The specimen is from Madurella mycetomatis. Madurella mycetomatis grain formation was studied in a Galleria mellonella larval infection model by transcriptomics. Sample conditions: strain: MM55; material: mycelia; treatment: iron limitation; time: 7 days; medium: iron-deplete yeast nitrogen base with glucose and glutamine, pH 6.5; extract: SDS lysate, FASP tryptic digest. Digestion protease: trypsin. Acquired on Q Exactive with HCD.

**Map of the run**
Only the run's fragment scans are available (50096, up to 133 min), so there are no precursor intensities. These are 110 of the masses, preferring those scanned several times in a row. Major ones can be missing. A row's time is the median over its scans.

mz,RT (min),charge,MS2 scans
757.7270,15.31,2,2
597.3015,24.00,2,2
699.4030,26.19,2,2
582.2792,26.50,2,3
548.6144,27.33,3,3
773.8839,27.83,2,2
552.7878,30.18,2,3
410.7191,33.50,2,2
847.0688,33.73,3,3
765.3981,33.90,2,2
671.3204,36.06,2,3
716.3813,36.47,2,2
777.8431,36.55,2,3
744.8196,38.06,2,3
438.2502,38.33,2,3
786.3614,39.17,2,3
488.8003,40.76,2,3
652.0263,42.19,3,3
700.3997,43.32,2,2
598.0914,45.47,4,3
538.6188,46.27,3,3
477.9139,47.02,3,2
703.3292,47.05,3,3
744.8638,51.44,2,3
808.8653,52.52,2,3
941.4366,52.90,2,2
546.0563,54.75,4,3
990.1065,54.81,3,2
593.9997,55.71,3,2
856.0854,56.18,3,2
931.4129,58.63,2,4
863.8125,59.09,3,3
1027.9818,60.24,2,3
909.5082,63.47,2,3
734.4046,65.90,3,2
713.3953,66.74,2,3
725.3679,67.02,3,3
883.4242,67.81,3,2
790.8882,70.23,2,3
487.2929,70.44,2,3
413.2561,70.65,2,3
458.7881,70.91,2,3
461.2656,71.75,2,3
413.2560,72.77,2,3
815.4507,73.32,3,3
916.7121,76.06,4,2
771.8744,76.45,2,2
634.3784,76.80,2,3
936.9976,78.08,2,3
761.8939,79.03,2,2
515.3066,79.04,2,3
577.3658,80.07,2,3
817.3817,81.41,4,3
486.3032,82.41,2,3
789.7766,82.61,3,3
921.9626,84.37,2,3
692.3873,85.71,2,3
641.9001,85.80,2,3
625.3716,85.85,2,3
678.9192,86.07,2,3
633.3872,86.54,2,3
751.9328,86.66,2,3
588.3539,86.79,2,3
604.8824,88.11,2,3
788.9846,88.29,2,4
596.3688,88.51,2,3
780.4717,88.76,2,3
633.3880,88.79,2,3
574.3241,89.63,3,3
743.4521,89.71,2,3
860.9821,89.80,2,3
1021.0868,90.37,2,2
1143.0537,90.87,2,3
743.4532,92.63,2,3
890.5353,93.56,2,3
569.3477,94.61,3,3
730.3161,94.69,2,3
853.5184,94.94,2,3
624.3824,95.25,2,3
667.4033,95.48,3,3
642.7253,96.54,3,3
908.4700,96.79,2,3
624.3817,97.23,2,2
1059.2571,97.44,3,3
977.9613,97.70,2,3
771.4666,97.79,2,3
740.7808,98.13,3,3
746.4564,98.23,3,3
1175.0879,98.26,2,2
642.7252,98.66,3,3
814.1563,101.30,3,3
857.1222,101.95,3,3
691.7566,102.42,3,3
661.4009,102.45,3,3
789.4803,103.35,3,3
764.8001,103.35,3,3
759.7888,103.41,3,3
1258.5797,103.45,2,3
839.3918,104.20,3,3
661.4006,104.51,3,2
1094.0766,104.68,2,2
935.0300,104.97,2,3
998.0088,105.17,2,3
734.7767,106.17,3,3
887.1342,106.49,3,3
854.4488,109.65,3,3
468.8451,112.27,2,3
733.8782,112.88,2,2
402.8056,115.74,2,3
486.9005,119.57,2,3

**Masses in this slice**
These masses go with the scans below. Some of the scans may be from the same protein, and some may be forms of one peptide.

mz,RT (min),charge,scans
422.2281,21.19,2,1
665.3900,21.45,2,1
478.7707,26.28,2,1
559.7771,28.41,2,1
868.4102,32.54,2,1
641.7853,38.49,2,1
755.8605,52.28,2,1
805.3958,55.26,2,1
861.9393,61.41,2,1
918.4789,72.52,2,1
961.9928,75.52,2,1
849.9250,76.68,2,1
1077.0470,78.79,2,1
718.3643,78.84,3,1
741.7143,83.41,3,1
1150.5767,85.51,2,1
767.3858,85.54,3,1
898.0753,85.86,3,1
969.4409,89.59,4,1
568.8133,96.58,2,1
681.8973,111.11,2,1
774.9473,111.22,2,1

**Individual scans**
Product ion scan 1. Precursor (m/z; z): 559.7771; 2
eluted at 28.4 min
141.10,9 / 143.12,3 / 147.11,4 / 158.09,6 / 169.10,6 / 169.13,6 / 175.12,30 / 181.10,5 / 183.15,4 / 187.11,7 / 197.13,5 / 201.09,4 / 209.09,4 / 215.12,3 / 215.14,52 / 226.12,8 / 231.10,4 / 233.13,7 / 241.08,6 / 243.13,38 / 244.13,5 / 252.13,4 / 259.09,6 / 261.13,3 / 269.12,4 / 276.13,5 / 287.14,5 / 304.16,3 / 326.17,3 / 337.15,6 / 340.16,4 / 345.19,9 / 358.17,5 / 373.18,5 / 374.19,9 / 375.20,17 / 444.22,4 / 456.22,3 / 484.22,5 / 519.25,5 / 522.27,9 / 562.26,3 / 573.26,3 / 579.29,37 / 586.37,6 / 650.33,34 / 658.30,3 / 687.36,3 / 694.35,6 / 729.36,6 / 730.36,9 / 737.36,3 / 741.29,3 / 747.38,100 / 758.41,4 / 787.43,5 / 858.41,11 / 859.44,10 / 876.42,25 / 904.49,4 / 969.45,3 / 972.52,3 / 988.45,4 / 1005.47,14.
Ions assigned:
y7: 747.38
a2: 215.14
b2: 243.13
y5: 579.29
y6: 650.33
y1: 175.12
y8: 876.42
y3: 375.20
y9: 1005.47
y8-H2O: 858.41
int PA-CO: 141.10
y7^2: 374.19
y4: 522.27
int PAG: 226.12
int EE: 259.09
int EE-H2O: 241.08
int PA: 169.10
y7-H2O: 729.36
y1-NH3: 158.09
int PAGF: 373.18
y3-NH3: 358.17
y2-NH3: 287.14
int AGF: 276.13
int AE: 201.09
int PAGFA: 444.22
int EE-CO: 231.10
y2: 304.16
y5-NH3: 562.26
int PAGFAE: 573.26
Leading candidate: IEEPAGFAER, probability 0.99

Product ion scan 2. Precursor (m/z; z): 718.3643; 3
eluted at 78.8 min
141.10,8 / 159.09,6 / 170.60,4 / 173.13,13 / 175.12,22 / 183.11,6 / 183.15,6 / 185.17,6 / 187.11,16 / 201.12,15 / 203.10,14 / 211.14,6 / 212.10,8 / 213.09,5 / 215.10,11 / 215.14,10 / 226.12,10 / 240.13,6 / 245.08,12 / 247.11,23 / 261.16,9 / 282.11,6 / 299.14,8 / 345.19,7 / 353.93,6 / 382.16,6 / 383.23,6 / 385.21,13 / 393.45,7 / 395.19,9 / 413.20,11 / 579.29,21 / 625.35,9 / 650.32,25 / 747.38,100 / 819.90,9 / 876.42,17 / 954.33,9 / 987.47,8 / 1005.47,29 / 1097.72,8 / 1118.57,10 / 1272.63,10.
Against scan 1, this peptide measures about 1034.53 Da heavier. Recurring here: that scan's y1, y5, y6, y7, y8 and y9.
Ions assigned:
y7: 747.38
y9: 1005.47
y6: 650.32
y1: 175.12
y5: 579.29
y8: 876.42
int VS: 187.11
int SL: 201.12
a2: 203.10
int SL-CO: 173.13
b4-H2O: 413.20
int PAG: 226.12
int TI: 215.14
b6-H2O: 625.35
y9-H2O: 987.47
int SL-H2O: 183.11
b2-H2O: 213.09
Leading candidate: ETSLLVSGFTIEEPAGFAER, probability 0.90

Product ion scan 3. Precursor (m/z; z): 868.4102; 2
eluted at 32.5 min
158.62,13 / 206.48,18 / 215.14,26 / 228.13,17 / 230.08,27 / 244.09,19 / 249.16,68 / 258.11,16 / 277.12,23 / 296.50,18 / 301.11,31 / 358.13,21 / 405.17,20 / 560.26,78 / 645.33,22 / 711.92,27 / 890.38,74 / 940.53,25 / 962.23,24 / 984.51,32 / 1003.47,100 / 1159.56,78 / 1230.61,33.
Ions assigned:
y8: 1003.47
y4: 560.26
y10: 1159.56
y7: 890.38
a2: 249.16
y11: 1230.61
int NDA: 301.11
int ND: 230.08
int IN: 228.13
Leading candidate: YINDAGVINTDC(+57.02)QPR, probability 0.90

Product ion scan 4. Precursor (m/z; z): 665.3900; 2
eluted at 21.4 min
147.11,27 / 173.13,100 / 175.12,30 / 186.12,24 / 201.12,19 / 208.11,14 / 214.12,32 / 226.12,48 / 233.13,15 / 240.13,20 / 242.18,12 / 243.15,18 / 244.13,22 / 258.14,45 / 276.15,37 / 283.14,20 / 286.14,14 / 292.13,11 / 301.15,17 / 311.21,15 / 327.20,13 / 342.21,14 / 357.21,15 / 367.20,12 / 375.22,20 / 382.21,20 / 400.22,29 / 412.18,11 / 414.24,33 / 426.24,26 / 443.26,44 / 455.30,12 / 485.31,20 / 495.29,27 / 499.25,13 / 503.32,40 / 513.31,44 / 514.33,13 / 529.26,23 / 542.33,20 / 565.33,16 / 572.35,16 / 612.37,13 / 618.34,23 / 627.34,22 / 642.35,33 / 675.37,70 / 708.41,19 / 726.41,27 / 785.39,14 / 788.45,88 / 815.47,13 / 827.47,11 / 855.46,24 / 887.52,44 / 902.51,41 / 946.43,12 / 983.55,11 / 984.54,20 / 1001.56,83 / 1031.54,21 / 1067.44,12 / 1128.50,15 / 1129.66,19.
Ions assigned:
a2: 173.13
y7: 788.45
y9: 1001.56
y6: 675.37
y2-H2O: 258.14
b4: 443.26
y8: 887.52
y4: 503.32
y2: 276.15
b8^2: 414.24
int NV: 214.12
int GDKV: 400.22
y1: 147.11
b4-NH3: 426.24
int NV-CO: 186.12
y5: 618.34
int DK: 244.13
y3: 375.22
b5: 542.33
y4-H2O: 485.31
y9-NH3: 984.54
b2: 201.12
y10: 1129.66
int KN: 243.15
int GDK: 301.15
y10^2: 565.33
y3-H2O: 357.21
b3-H2O: 311.21
int KNV: 342.21
int LGD: 286.14
int NVL: 327.20
int LKNV: 455.30
int LK: 242.18
b8: 827.47
y9-H2O: 983.55
Leading candidate: SLKNVLGDKVEK, probability 0.99

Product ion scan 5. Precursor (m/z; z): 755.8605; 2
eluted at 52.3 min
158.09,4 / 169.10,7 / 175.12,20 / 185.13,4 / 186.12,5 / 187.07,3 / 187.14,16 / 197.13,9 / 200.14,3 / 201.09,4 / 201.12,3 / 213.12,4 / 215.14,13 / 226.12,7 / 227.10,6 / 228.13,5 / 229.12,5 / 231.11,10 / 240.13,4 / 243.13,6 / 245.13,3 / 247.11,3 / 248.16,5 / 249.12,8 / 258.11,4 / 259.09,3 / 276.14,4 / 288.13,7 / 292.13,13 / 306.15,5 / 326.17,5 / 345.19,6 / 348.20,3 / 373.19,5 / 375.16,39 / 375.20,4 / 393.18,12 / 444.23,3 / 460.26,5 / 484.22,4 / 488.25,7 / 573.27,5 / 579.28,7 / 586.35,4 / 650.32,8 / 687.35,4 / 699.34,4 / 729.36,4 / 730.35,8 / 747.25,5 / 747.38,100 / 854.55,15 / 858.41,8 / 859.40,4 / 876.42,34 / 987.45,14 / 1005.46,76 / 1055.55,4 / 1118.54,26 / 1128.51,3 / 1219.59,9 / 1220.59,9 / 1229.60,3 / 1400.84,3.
Relative to scan 1, this peptide measures about 392.17 Da heavier. Recurring here: scan 1's y1, y3, y5, y6, y7, y8 and y9.
Ions assigned:
y7: 747.38
y9: 1005.46
b4-H2O: 375.16
y8: 876.42
y10: 1118.54
y1: 175.12
int TI-CO: 187.14
y9-H2O: 987.45
b3: 292.13
int TI: 215.14
b4: 393.18
int FT-H2O: 231.11
y11 iso1: 1220.59
y11: 1219.59
int TI-H2O: 197.13
y8-H2O: 858.41
y7-NH3: 730.35
int FT: 249.12
y6: 650.32
int PA: 169.10
y5: 579.28
int PAG: 226.12
int GFT-H2O: 288.13
b5-H2O: 488.25
int EP: 227.10
int IE: 243.13
int PAGF: 373.19
int PAGFAE: 573.27
int GFT: 306.15
y1-NH3: 158.09
int AGF: 276.14
y3: 375.20
int AE: 201.09
y7-H2O: 729.36
y8-NH3: 859.40
int PAGFA: 444.23
int EE: 259.09
Leading candidate: SGFTIEEPAGFAER, probability 0.99

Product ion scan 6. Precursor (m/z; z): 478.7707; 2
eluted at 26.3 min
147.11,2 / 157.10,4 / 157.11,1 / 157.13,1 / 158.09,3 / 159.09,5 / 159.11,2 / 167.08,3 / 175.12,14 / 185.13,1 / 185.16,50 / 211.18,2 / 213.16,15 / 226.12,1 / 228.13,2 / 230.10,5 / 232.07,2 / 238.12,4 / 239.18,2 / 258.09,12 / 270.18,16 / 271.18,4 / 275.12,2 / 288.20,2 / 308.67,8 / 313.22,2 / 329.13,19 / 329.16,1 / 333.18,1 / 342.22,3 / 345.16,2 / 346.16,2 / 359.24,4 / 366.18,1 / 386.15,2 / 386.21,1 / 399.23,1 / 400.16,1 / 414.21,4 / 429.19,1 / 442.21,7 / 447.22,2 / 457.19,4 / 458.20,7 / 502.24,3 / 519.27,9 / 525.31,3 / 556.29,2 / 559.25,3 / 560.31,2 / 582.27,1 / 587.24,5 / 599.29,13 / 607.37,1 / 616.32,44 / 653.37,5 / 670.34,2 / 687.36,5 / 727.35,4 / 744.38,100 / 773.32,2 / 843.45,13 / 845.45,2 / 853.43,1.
Ions assigned:
y7: 744.38
a2: 185.16
y5: 616.32
int APC(+57.02): 329.13
b3: 270.18
b2: 213.16
y1: 175.12
y8: 843.45
y5-NH3: 599.29
int PC(+57.02): 258.09
y4: 519.27
y5^2: 308.67
int PC(+57.02)AI: 442.21
int PC(+57.02)-CO: 230.10
y6: 687.36
y3: 359.24
y7-NH3: 727.35
int VG: 157.10
y2-NH3: 271.18
y4-NH3: 502.24
y1-NH3: 158.09
y3-NH3: 342.22
int VGA: 228.13
y2: 288.20
int C(+57.02)A: 232.07
int GAPC(+57.02): 386.15
y6-NH3: 670.34
int C(+57.02)AI: 345.16
y1-H2O: 157.11
int AI: 185.13
int GAP: 226.12
int AI-CO: 157.13
int APC(+57.02)A: 400.16
Leading candidate: LVGAPC(+57.02)AIR, probability 0.99

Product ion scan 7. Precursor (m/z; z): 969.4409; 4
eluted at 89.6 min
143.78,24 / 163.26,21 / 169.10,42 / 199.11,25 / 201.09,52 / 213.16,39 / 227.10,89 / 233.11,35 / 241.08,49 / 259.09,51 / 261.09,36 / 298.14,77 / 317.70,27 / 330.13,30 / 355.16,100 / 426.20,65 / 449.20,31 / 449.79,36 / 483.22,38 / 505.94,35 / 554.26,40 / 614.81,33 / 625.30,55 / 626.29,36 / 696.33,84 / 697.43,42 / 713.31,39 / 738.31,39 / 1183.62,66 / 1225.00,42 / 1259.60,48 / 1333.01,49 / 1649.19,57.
Ions assigned:
b11: 1183.62
b7: 697.43
b2: 213.16
y2: 233.11
Leading candidate: LVSLGLNLDEEPEAAEEAPAADAGAAAAETGDNAM(+15.99)EEVD as its M+3 isotope, probability 0.55

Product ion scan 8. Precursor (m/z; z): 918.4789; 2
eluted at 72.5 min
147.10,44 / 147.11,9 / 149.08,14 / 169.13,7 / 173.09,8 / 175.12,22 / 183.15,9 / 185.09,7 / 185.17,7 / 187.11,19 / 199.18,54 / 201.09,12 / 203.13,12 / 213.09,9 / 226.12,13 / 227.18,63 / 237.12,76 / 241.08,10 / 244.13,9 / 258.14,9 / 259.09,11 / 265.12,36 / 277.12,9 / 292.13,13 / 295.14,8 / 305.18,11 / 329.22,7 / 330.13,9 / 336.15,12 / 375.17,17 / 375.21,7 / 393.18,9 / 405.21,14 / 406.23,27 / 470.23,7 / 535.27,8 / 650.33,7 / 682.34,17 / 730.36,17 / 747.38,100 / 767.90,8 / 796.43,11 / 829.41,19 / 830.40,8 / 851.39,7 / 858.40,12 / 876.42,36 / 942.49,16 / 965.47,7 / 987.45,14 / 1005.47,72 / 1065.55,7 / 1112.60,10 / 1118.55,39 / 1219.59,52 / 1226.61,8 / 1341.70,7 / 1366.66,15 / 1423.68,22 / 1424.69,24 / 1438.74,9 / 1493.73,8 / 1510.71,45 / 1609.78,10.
Compared with scan 2, this peptide measures about 317.13 Da lighter. The peaks in common include scan 2's y1, y6, y7, y8 and y9.
Ions assigned:
y7: 747.38
y9: 1005.47
b2: 227.18
a2: 199.18
y11: 1219.59
y14: 1510.71
y10: 1118.55
y8: 876.42
y13 iso1: 1424.69
y1: 175.12
y13: 1423.68
int VS: 187.11
y7-NH3: 730.36
y12: 1366.66
y9-H2O: 987.45
int PAG: 226.12
int SGF: 292.13
int AE: 201.09
y8-H2O: 858.40
int EE: 259.09
int EE-H2O: 241.08
y15: 1609.78
int SGFT: 393.18
int VSG: 244.13
int AE-CO: 173.09
y6: 650.33
Leading candidate: LLVSGFTIEEPAGFAER, probability 0.99

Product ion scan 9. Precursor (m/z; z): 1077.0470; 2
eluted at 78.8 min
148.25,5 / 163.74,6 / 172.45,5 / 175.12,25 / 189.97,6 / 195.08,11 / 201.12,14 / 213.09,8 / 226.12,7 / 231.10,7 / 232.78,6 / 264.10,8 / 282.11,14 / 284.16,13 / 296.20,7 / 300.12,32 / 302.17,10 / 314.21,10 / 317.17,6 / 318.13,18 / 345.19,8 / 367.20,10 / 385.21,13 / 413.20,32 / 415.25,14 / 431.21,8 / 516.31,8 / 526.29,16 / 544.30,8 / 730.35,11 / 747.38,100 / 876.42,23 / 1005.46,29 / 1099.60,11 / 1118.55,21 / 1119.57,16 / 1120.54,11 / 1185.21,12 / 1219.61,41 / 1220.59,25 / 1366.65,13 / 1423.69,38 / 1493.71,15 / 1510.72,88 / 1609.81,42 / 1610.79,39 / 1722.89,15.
Same neutral mass as scan 2, at another charge and at about the same time. The peaks in common include that scan's y1, y7, y8 and y9.
Ions assigned:
y7: 747.38
y14: 1510.72
y11: 1219.61
y13: 1423.69
b4-H2O: 413.20
b3-H2O: 300.12
y9: 1005.46
y1: 175.12
y8: 876.42
y10: 1118.55
b3: 318.13
b5-H2O: 526.29
y16: 1722.89
int TSLL: 415.25
int SL: 201.12
y12: 1366.65
int TSL-H2O: 284.16
y7-NH3: 730.35
int TSL: 302.17
int SLL: 314.21
b2-H2O: 213.09
b5: 544.30
a5: 516.31
b4: 431.21
int SLL-H2O: 296.20
int PAG: 226.12
b2: 231.10
Leading candidate: ETSLLVSGFTIEEPAGFAER, probability 0.90

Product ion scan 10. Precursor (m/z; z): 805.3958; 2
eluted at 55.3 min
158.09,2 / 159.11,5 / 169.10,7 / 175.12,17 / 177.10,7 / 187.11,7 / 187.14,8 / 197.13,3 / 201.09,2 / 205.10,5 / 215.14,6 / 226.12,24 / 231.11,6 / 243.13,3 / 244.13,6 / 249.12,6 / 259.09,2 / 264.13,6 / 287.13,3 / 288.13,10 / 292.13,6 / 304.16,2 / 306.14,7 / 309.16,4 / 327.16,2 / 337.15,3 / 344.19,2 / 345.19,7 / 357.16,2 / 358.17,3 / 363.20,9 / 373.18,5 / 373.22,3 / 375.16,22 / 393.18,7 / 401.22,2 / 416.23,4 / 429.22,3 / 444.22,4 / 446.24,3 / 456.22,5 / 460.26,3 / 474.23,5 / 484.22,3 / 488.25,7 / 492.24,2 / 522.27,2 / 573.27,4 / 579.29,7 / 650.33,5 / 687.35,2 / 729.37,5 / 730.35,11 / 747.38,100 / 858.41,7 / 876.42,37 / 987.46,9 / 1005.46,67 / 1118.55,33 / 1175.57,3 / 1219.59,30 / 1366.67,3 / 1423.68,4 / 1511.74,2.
Compared with scan 5, this peptide measures about 99.07 Da heavier. Recurring here: that scan's y1, y5, y6, y7, y8, y9, y10 and y11. Moved by the same mass: that scan's b4 to 492.24 (b5 here).
Ions assigned:
y7: 747.38
y9: 1005.46
y8: 876.42
y10: 1118.55
y11: 1219.59
b3-H2O: 226.12
y1: 175.12
y7-NH3: 730.35
int GFT-H2O: 288.13
y9-H2O: 987.46
int TI-CO: 187.14
int GFT: 306.14
int GF-CO: 177.10
b2: 187.11
y5: 579.29
int SGFT: 393.18
y8-H2O: 858.41
b2-H2O: 169.10
int FT: 249.12
b3: 244.13
int FT-H2O: 231.11
int TI: 215.14
int SGF: 292.13
y6: 650.33
y7-H2O: 729.37
int GF: 205.10
b5-H2O: 474.23
a2: 159.11
b4-H2O: 373.18
y13: 1423.68
int PAGFAE: 573.27
int PAGFA: 444.22
y3-NH3: 358.17
int IE: 243.13
int TI-H2O: 197.13
y2-NH3: 287.13
y12: 1366.67
int EE: 259.09
y2: 304.16
y4: 522.27
b5: 492.24
y1-NH3: 158.09
int AE: 201.09
Leading candidate: VSGFTIEEPAGFAER, probability 0.99

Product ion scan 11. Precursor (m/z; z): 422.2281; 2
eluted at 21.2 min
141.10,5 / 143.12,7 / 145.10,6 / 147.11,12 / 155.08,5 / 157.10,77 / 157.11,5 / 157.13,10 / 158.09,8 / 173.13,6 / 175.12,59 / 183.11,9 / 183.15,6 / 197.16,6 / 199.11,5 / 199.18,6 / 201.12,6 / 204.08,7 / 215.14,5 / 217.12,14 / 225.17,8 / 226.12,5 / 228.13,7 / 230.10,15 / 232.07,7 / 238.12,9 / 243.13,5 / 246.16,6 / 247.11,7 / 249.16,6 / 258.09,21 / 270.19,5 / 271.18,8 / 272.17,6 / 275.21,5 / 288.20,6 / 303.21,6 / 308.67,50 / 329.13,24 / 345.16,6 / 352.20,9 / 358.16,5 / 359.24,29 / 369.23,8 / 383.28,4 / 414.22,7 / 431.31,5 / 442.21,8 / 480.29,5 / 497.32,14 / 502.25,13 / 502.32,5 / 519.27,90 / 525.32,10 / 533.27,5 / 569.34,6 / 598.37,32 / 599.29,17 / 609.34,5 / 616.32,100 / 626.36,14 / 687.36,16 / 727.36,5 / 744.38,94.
Compared with scan 6, the neutral mass is about 113.09 Da lighter. Shared peaks include scan 6's y1, y2, y3, y4, y5, y5^2, y6 and y7. Shifted by that mass: that scan's b3 to 157.10 (b2 here).
Ions assigned:
y5: 616.32
y7: 744.38
y4: 519.27
b2: 157.10
y1: 175.12
y5^2: 308.67
y3: 359.24
int APC(+57.02): 329.13
int PC(+57.02): 258.09
y5-NH3: 599.29
y6: 687.36
int PC(+57.02)-CO: 230.10
y4-NH3: 502.25
y1-NH3: 158.09
y2-NH3: 271.18
int PC(+57.02)AI: 442.21
int C(+57.02)A: 232.07
b3: 228.13
int C(+57.02)A-CO: 204.08
int C(+57.02)AI: 345.16
y2: 288.20
y2-H2O: 270.19
y1-H2O: 157.11
int GAP: 226.12
y7-NH3: 727.36
Leading candidate: VGAPC(+57.02)AIR, probability 0.99

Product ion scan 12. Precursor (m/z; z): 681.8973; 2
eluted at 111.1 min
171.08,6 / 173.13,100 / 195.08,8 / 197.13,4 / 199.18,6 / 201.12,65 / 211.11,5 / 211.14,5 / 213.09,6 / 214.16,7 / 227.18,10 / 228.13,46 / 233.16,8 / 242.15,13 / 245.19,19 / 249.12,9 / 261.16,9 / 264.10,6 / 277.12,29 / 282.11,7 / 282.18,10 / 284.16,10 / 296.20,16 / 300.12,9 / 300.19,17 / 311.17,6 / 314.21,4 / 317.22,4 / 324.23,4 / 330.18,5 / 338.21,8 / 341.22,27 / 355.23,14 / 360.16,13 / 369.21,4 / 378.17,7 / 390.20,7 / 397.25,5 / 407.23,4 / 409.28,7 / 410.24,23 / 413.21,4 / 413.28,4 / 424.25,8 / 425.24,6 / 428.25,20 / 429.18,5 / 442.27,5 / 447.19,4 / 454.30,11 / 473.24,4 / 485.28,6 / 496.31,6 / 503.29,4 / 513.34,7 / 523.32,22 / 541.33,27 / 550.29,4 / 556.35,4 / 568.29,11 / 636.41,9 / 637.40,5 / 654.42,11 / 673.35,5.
Ions assigned:
a2: 173.13
b2: 201.12
int VQ: 228.13
int FE: 277.12
int IVQ: 341.22
b5: 541.33
b4-H2O: 410.24
b5-H2O: 523.32
b4: 428.25
y2: 245.19
b3: 300.19
int QLL: 355.23
int QL: 242.15
int FET-H2O: 360.16
b6: 654.42
int IVQL: 454.30
y2-H2O: 227.18
b3-H2O: 282.18
int FE-CO: 249.12
b6-H2O: 636.41
int LF: 261.16
int LF-CO: 233.16
int QL-CO: 214.16
int LFE: 390.20
int FET: 378.17
a5: 513.34
int LLFE: 503.29
y3-H2O: 314.21
Leading candidate: SIVQLLFETSLL, probability 0.99

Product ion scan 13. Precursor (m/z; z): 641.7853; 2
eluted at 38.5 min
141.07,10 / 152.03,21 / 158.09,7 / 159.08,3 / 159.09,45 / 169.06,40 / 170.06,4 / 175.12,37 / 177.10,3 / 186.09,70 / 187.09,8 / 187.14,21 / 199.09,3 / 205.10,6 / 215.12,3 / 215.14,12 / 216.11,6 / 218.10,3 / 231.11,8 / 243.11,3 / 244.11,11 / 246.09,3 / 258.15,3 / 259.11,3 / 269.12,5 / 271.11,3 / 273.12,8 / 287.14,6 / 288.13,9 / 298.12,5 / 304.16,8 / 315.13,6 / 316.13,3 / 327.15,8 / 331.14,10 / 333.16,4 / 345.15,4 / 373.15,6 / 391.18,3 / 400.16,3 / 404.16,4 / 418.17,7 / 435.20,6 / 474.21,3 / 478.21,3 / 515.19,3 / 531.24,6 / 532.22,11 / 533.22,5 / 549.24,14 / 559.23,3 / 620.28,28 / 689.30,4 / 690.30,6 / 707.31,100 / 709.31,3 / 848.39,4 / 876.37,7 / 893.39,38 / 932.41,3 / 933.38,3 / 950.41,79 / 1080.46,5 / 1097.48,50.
Ions assigned:
y6: 707.31
y8: 950.41
b2: 186.09
y9: 1097.48
W immonium: 159.09
b2-NH3: 169.06
y7: 893.39
y1: 175.12
y5: 620.28
y4: 549.24
int GW: 244.11
y4-NH3: 532.22
int GWS: 331.14
int SAN: 273.12
y2: 304.16
a2: 158.09
y3-NH3: 418.17
y7-NH3: 876.37
y2-NH3: 287.14
y3: 435.20
int GW-CO: 216.11
y4-H2O: 531.24
int FG: 205.10
b4-NH3: 373.15
y9-NH3: 1080.46
b3: 333.16
y6-H2O: 689.30
y6-H2O^2: 345.15
int SANM: 404.16
int NM: 246.09
int NM-CO: 218.10
y8-H2O: 932.41
y8-NH3: 933.38
b3-NH3: 316.13
int FG-CO: 177.10
int FGW: 391.18
b5-NH3: 559.23
int FGWS: 478.21
Leading candidate: GQFGWSANMER, probability 0.99

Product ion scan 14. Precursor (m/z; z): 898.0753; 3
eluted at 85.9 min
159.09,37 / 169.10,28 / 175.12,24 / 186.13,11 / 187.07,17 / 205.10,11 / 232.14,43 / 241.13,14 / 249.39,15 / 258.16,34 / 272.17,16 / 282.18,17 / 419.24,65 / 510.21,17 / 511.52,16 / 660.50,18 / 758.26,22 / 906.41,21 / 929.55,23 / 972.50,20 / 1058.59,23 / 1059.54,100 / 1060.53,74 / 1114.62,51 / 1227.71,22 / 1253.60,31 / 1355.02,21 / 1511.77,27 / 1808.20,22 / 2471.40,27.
Ions assigned: none
Leading candidate: unidentified

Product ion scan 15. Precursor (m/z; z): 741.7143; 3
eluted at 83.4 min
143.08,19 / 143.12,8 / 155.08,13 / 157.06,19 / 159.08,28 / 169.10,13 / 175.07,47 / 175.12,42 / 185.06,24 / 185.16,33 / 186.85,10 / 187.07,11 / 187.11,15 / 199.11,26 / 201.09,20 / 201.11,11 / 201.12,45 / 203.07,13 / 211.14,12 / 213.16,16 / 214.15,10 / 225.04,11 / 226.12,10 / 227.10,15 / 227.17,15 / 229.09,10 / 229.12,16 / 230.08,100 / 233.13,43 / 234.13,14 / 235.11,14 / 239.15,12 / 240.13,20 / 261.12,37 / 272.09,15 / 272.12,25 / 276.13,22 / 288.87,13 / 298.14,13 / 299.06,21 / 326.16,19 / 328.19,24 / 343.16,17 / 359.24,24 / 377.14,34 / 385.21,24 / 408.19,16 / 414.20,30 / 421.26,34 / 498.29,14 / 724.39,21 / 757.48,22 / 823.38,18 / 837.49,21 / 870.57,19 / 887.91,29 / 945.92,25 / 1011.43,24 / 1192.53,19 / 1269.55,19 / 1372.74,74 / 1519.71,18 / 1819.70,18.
Ions assigned: none
Leading candidate: no peptide assigned

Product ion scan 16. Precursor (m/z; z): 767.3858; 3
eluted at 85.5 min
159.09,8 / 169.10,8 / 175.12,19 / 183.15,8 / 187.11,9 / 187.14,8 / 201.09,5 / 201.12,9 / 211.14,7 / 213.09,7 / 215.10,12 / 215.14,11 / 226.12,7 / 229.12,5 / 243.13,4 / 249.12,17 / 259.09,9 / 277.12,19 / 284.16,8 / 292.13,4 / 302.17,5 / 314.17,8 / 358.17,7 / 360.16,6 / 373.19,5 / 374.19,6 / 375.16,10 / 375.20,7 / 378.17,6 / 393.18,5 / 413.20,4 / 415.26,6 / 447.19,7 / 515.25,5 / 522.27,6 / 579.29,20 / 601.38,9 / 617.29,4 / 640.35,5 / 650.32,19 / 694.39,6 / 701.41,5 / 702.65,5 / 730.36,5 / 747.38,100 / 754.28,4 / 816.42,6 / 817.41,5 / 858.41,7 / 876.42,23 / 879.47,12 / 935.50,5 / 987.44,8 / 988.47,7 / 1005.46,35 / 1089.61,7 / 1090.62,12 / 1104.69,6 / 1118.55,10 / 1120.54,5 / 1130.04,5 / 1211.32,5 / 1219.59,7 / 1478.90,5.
Relative to scan 9, this peptide measures about 147.06 Da heavier. The peaks in common include scan 9's y1, y7, y8, y9, y10 and y11.
Ions assigned:
y7: 747.38
y9: 1005.46
y8: 876.42
y5: 579.29
y6: 650.32
b2: 277.12
y1: 175.12
a2: 249.12
int TI: 215.14
y10: 1118.55
int VS: 187.11
int SL: 201.12
int EE: 259.09
int TI-CO: 187.14
int PA: 169.10
int TSL-H2O: 284.16
y9-H2O: 987.44
b4-H2O: 447.19
y11: 1219.59
int PAG: 226.12
y3: 375.20
y8-H2O: 858.41
y3-NH3: 358.17
y7^2: 374.19
b3-H2O: 360.16
y4: 522.27
b3: 378.17
int TSLL: 415.26
int SGFT: 393.18
int PAGF: 373.19
int TSL: 302.17
y7-NH3: 730.36
int AE: 201.09
int IE: 243.13
int SGF: 292.13
Leading candidate: FETSLLVSGFTIEEPAGFAER, probability 0.99

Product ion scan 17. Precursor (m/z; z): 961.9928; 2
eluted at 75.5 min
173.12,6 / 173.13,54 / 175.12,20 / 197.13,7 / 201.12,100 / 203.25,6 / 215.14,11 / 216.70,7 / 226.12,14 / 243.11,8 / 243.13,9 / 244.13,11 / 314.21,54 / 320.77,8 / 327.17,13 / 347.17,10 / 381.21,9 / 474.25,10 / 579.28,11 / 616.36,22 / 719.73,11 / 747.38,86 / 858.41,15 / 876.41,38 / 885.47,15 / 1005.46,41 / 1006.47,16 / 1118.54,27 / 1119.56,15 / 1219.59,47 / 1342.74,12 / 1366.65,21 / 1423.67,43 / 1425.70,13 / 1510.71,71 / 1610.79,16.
Relative to scan 8, the neutral mass is about 87.03 Da heavier. Shared peaks include that scan's y7, y8, y9, y10, y11, y12, y13 and y14. Shifted by that mass: that scan's b2 to 314.21 (b3 here).
Ions assigned:
b2: 201.12
y7: 747.38
y14: 1510.71
b3: 314.21
a2: 173.13
y11: 1219.59
y13: 1423.67
y9: 1005.46
y8: 876.41
y10: 1118.54
y12: 1366.65
y1: 175.12
y8-H2O: 858.41
int PAG: 226.12
int VSG: 244.13
y5: 579.28
int TI: 215.14
int IE: 243.13
int TI-H2O: 197.13
Leading candidate: SLLVSGFTIEEPAGFAER, probability 0.99

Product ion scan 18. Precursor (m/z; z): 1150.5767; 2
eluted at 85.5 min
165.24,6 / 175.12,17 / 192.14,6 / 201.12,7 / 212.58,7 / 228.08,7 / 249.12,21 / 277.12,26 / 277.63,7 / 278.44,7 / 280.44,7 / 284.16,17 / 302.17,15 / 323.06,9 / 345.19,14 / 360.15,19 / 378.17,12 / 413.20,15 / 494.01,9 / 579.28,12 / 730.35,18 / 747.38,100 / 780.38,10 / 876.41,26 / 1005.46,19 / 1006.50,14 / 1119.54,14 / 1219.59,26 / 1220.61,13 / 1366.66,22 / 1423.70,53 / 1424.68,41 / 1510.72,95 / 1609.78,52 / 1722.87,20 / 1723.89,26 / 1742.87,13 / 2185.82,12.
Same neutral mass as scan 16, at another charge and at about the same time. The peaks in common include scan 16's b2, b3, y1, y5, y7, y8, y9 and y11.
Ions assigned:
y7: 747.38
y14: 1510.72
y13: 1423.70
y15: 1609.78
y8: 876.41
y11: 1219.59
b2: 277.12
y12: 1366.66
a2: 249.12
y16: 1722.87
b3-H2O: 360.15
y9: 1005.46
y7-NH3: 730.35
int TSL-H2O: 284.16
y1: 175.12
int TSL: 302.17
b3: 378.17
y5: 579.28
int SL: 201.12
Leading candidate: FETSLLVSGFTIEEPAGFAER, probability 0.99

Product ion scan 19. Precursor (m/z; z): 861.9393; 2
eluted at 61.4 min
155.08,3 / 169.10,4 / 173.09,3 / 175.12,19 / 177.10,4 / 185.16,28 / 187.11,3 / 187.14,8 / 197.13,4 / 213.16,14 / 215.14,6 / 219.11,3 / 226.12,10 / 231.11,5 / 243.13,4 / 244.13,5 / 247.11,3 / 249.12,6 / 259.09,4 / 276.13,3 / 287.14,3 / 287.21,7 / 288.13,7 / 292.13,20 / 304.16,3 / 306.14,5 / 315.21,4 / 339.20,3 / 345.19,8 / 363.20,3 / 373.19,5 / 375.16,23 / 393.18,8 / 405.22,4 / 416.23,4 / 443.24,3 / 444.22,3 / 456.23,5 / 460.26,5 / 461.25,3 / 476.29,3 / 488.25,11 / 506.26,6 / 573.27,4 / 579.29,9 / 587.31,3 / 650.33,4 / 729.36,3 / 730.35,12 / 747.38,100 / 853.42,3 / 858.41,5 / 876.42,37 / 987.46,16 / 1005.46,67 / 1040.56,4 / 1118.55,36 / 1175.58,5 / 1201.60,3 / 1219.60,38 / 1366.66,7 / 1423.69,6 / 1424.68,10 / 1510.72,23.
Against scan 8, this peptide measures about 113.08 Da lighter. The peaks in common include scan 8's y7, y8, y9, y10, y11, y12, y13 and y14.
Ions assigned:
y7: 747.38
y9: 1005.46
y11: 1219.60
y8: 876.42
y10: 1118.55
a2: 185.16
y14: 1510.72
int SGF: 292.13
y1: 175.12
y9-H2O: 987.46
b2: 213.16
y7-NH3: 730.35
int PAG: 226.12
y13 iso1: 1424.68
y5: 579.29
int SGFT: 393.18
int TI-CO: 187.14
int GFT-H2O: 288.13
y12: 1366.66
y13: 1423.69
int FT: 249.12
int TI: 215.14
y8-H2O: 858.41
int PAGF: 373.19
int GFT: 306.14
int FT-H2O: 231.11
int VSG: 244.13
int IE: 243.13
int PAGFAE: 573.27
y6: 650.33
int EE: 259.09
int TI-H2O: 197.13
int PA: 169.10
b6-H2O: 587.31
int PAGFA: 444.22
precursor-NH3^2: 853.42
b12: 1201.60
b4-H2O: 339.20
int AGF: 276.13
y7-H2O: 729.36
int VS: 187.11
y2: 304.16
y2-NH3: 287.14
int FA: 219.11
Leading candidate: LVSGFTIEEPAGFAER, probability 0.99

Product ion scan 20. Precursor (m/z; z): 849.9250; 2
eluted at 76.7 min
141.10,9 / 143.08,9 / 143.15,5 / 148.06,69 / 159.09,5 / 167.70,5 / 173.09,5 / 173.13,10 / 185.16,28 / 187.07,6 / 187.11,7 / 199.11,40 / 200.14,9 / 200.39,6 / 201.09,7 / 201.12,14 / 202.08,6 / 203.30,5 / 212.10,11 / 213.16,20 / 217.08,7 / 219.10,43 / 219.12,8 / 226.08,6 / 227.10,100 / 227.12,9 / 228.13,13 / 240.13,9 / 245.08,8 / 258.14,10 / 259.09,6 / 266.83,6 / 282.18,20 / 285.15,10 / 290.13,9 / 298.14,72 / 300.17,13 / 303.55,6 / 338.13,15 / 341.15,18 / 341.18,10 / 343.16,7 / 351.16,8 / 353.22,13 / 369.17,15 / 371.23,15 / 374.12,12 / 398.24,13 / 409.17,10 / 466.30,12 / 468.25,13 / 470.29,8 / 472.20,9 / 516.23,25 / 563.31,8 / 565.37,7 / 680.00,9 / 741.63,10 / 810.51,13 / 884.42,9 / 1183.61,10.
Ions assigned:
int PEA: 298.14
y1: 148.06
y2: 219.10
a2: 185.16
y5: 516.23
b3-H2O: 282.18
b2: 213.16
int PEAA: 369.17
int SLGL: 371.23
b8: 810.51
int LGLN: 398.24
int DEE: 374.12
int GLN: 285.15
b11: 1183.61
int SLG: 258.14
int SLG-H2O: 240.13
int NLDE: 472.20
y3: 290.13
b5: 470.29
b6-H2O: 565.37
y2-H2O: 201.09
int NLD: 343.16
Leading candidate: LVSLGLNLDEEPEAAE, probability 0.90

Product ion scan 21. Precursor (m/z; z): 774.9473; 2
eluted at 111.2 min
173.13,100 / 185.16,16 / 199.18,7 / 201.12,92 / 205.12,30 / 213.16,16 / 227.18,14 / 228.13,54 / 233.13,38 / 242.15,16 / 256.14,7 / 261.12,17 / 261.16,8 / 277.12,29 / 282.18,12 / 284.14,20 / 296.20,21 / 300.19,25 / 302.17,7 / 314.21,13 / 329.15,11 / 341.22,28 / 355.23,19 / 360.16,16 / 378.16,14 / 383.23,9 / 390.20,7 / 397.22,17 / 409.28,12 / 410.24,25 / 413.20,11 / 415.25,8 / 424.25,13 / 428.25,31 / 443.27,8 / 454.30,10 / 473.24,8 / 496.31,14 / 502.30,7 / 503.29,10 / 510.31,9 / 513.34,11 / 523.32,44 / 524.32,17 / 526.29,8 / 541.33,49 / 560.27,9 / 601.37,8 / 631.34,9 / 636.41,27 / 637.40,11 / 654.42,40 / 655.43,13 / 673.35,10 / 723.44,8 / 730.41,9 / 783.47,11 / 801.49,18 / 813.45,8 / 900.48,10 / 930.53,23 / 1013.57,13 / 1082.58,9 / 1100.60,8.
Relative to scan 12, this peptide measures about 186.10 Da heavier. Recurring here: that scan's b2, b3, b4, b5 and b6.
Ions assigned:
a2: 173.13
b2: 201.12
int VQ: 228.13
b5: 541.33
b5-H2O: 523.32
b6: 654.42
b4: 428.25
y2: 205.12
int FE: 277.12
int IVQ: 341.22
b6-H2O: 636.41
b4-H2O: 410.24
b3: 300.19
b8: 930.53
int SLL-H2O: 296.20
int QLL: 355.23
b7: 801.49
int IV-CO: 185.16
int IV: 213.16
int QL: 242.15
int FET-H2O: 360.16
int LL: 227.18
int FET: 378.16
b9-H2O: 1013.57
int SLL: 314.21
b3-H2O: 282.18
a5: 513.34
int IVQL: 454.30
int LLFE: 503.29
int LF: 261.16
b10-H2O: 1100.60
int TSLL: 415.25
int LL-CO: 199.18
int TSL: 302.17
int LFE: 390.20
int QLLF: 502.30
Leading candidate: SIVQLLFETSLLVS, probability 0.99

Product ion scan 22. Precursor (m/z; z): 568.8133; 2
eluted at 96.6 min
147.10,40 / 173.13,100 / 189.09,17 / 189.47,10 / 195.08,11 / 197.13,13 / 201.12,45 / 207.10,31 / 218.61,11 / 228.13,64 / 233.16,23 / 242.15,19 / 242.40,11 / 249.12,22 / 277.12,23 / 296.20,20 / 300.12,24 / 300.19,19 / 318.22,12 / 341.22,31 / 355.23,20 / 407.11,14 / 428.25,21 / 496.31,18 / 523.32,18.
Against scan 12, the neutral mass is about 226.17 Da lighter. The peaks in common include scan 12's b2, b3 and b4.
Ions assigned:
a2: 173.13
b2: 201.12
y2: 207.10
int IVQ: 341.22
b4: 428.25
int QLL: 355.23
b3: 300.19
b5-H2O: 523.32
y2-H2O: 189.09
Leading candidate: SIVQLLFETS, probability 0.75

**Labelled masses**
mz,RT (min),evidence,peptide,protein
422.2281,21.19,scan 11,VGAPC(+57.02)AIR,Heat shock protein 90 (A0A175VT02)
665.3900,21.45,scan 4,SLKNVLGDKVEK,Heat shock protein 90 (A0A175VT02)
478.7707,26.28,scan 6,LVGAPC(+57.02)AIR,Heat shock protein 90 (A0A175VT02)
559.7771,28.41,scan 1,IEEPAGFAER,Heat shock protein 90 (A0A175VT02)
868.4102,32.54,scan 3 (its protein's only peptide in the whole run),YINDAGVINTDC(+57.02)QPR,Serine/threonine-protein kinase D (A0A175VQ74) (rests on one peptide)
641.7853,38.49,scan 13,GQFGWSANMER,Heat shock protein 90 (A0A175VT02)
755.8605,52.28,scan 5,SGFTIEEPAGFAER,Heat shock protein 90 (A0A175VT02)
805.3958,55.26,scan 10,VSGFTIEEPAGFAER,Heat shock protein 90 (A0A175VT02)
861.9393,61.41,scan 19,LVSGFTIEEPAGFAER,Heat shock protein 90 (A0A175VT02)
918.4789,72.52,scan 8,LLVSGFTIEEPAGFAER,Heat shock protein 90 (A0A175VT02)
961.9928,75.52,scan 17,SLLVSGFTIEEPAGFAER,Heat shock protein 90 (A0A175VT02)
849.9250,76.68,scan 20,LVSLGLNLDEEPEAAE,Heat shock protein 90 (A0A175VT02)
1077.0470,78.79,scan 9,ETSLLVSGFTIEEPAGFAER,Heat shock protein 90 (A0A175VT02)
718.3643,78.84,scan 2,ETSLLVSGFTIEEPAGFAER,Heat shock protein 90 (A0A175VT02)
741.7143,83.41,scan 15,not assigned,-
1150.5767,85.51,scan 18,FETSLLVSGFTIEEPAGFAER,Heat shock protein 90 (A0A175VT02)
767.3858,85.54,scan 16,FETSLLVSGFTIEEPAGFAER,Heat shock protein 90 (A0A175VT02)
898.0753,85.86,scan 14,not assigned,-
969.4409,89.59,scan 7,LVSLGLNLDEEPEAAEEAPAADAGAAAAETGDNAM(+15.99)EEVD as its M+3 isotope (uncertain),"Heat shock protein 90 (A0A175VT02), if the peptide is right"
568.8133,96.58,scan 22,SIVQLLFETS (uncertain),"Heat shock protein 90 (A0A175VT02), if the peptide is right"
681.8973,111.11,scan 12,SIVQLLFETSLL,Heat shock protein 90 (A0A175VT02)
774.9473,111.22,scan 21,SIVQLLFETSLLVS,Heat shock protein 90 (A0A175VT02)

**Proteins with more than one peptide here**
- Scans 1, 2, 4, 5, 6, 8, 9, 10, 11, 12, 13, 16, 17, 18, 19, 20 and 21: 15 peptides of Heat shock protein 90 (MMYC01_207924, A0A175VT02). These scans cover residues 547-558, 565-573, 575-585, 635-661 and 665-680 of its 703 residues. Scans 7 and 22 may belong here too.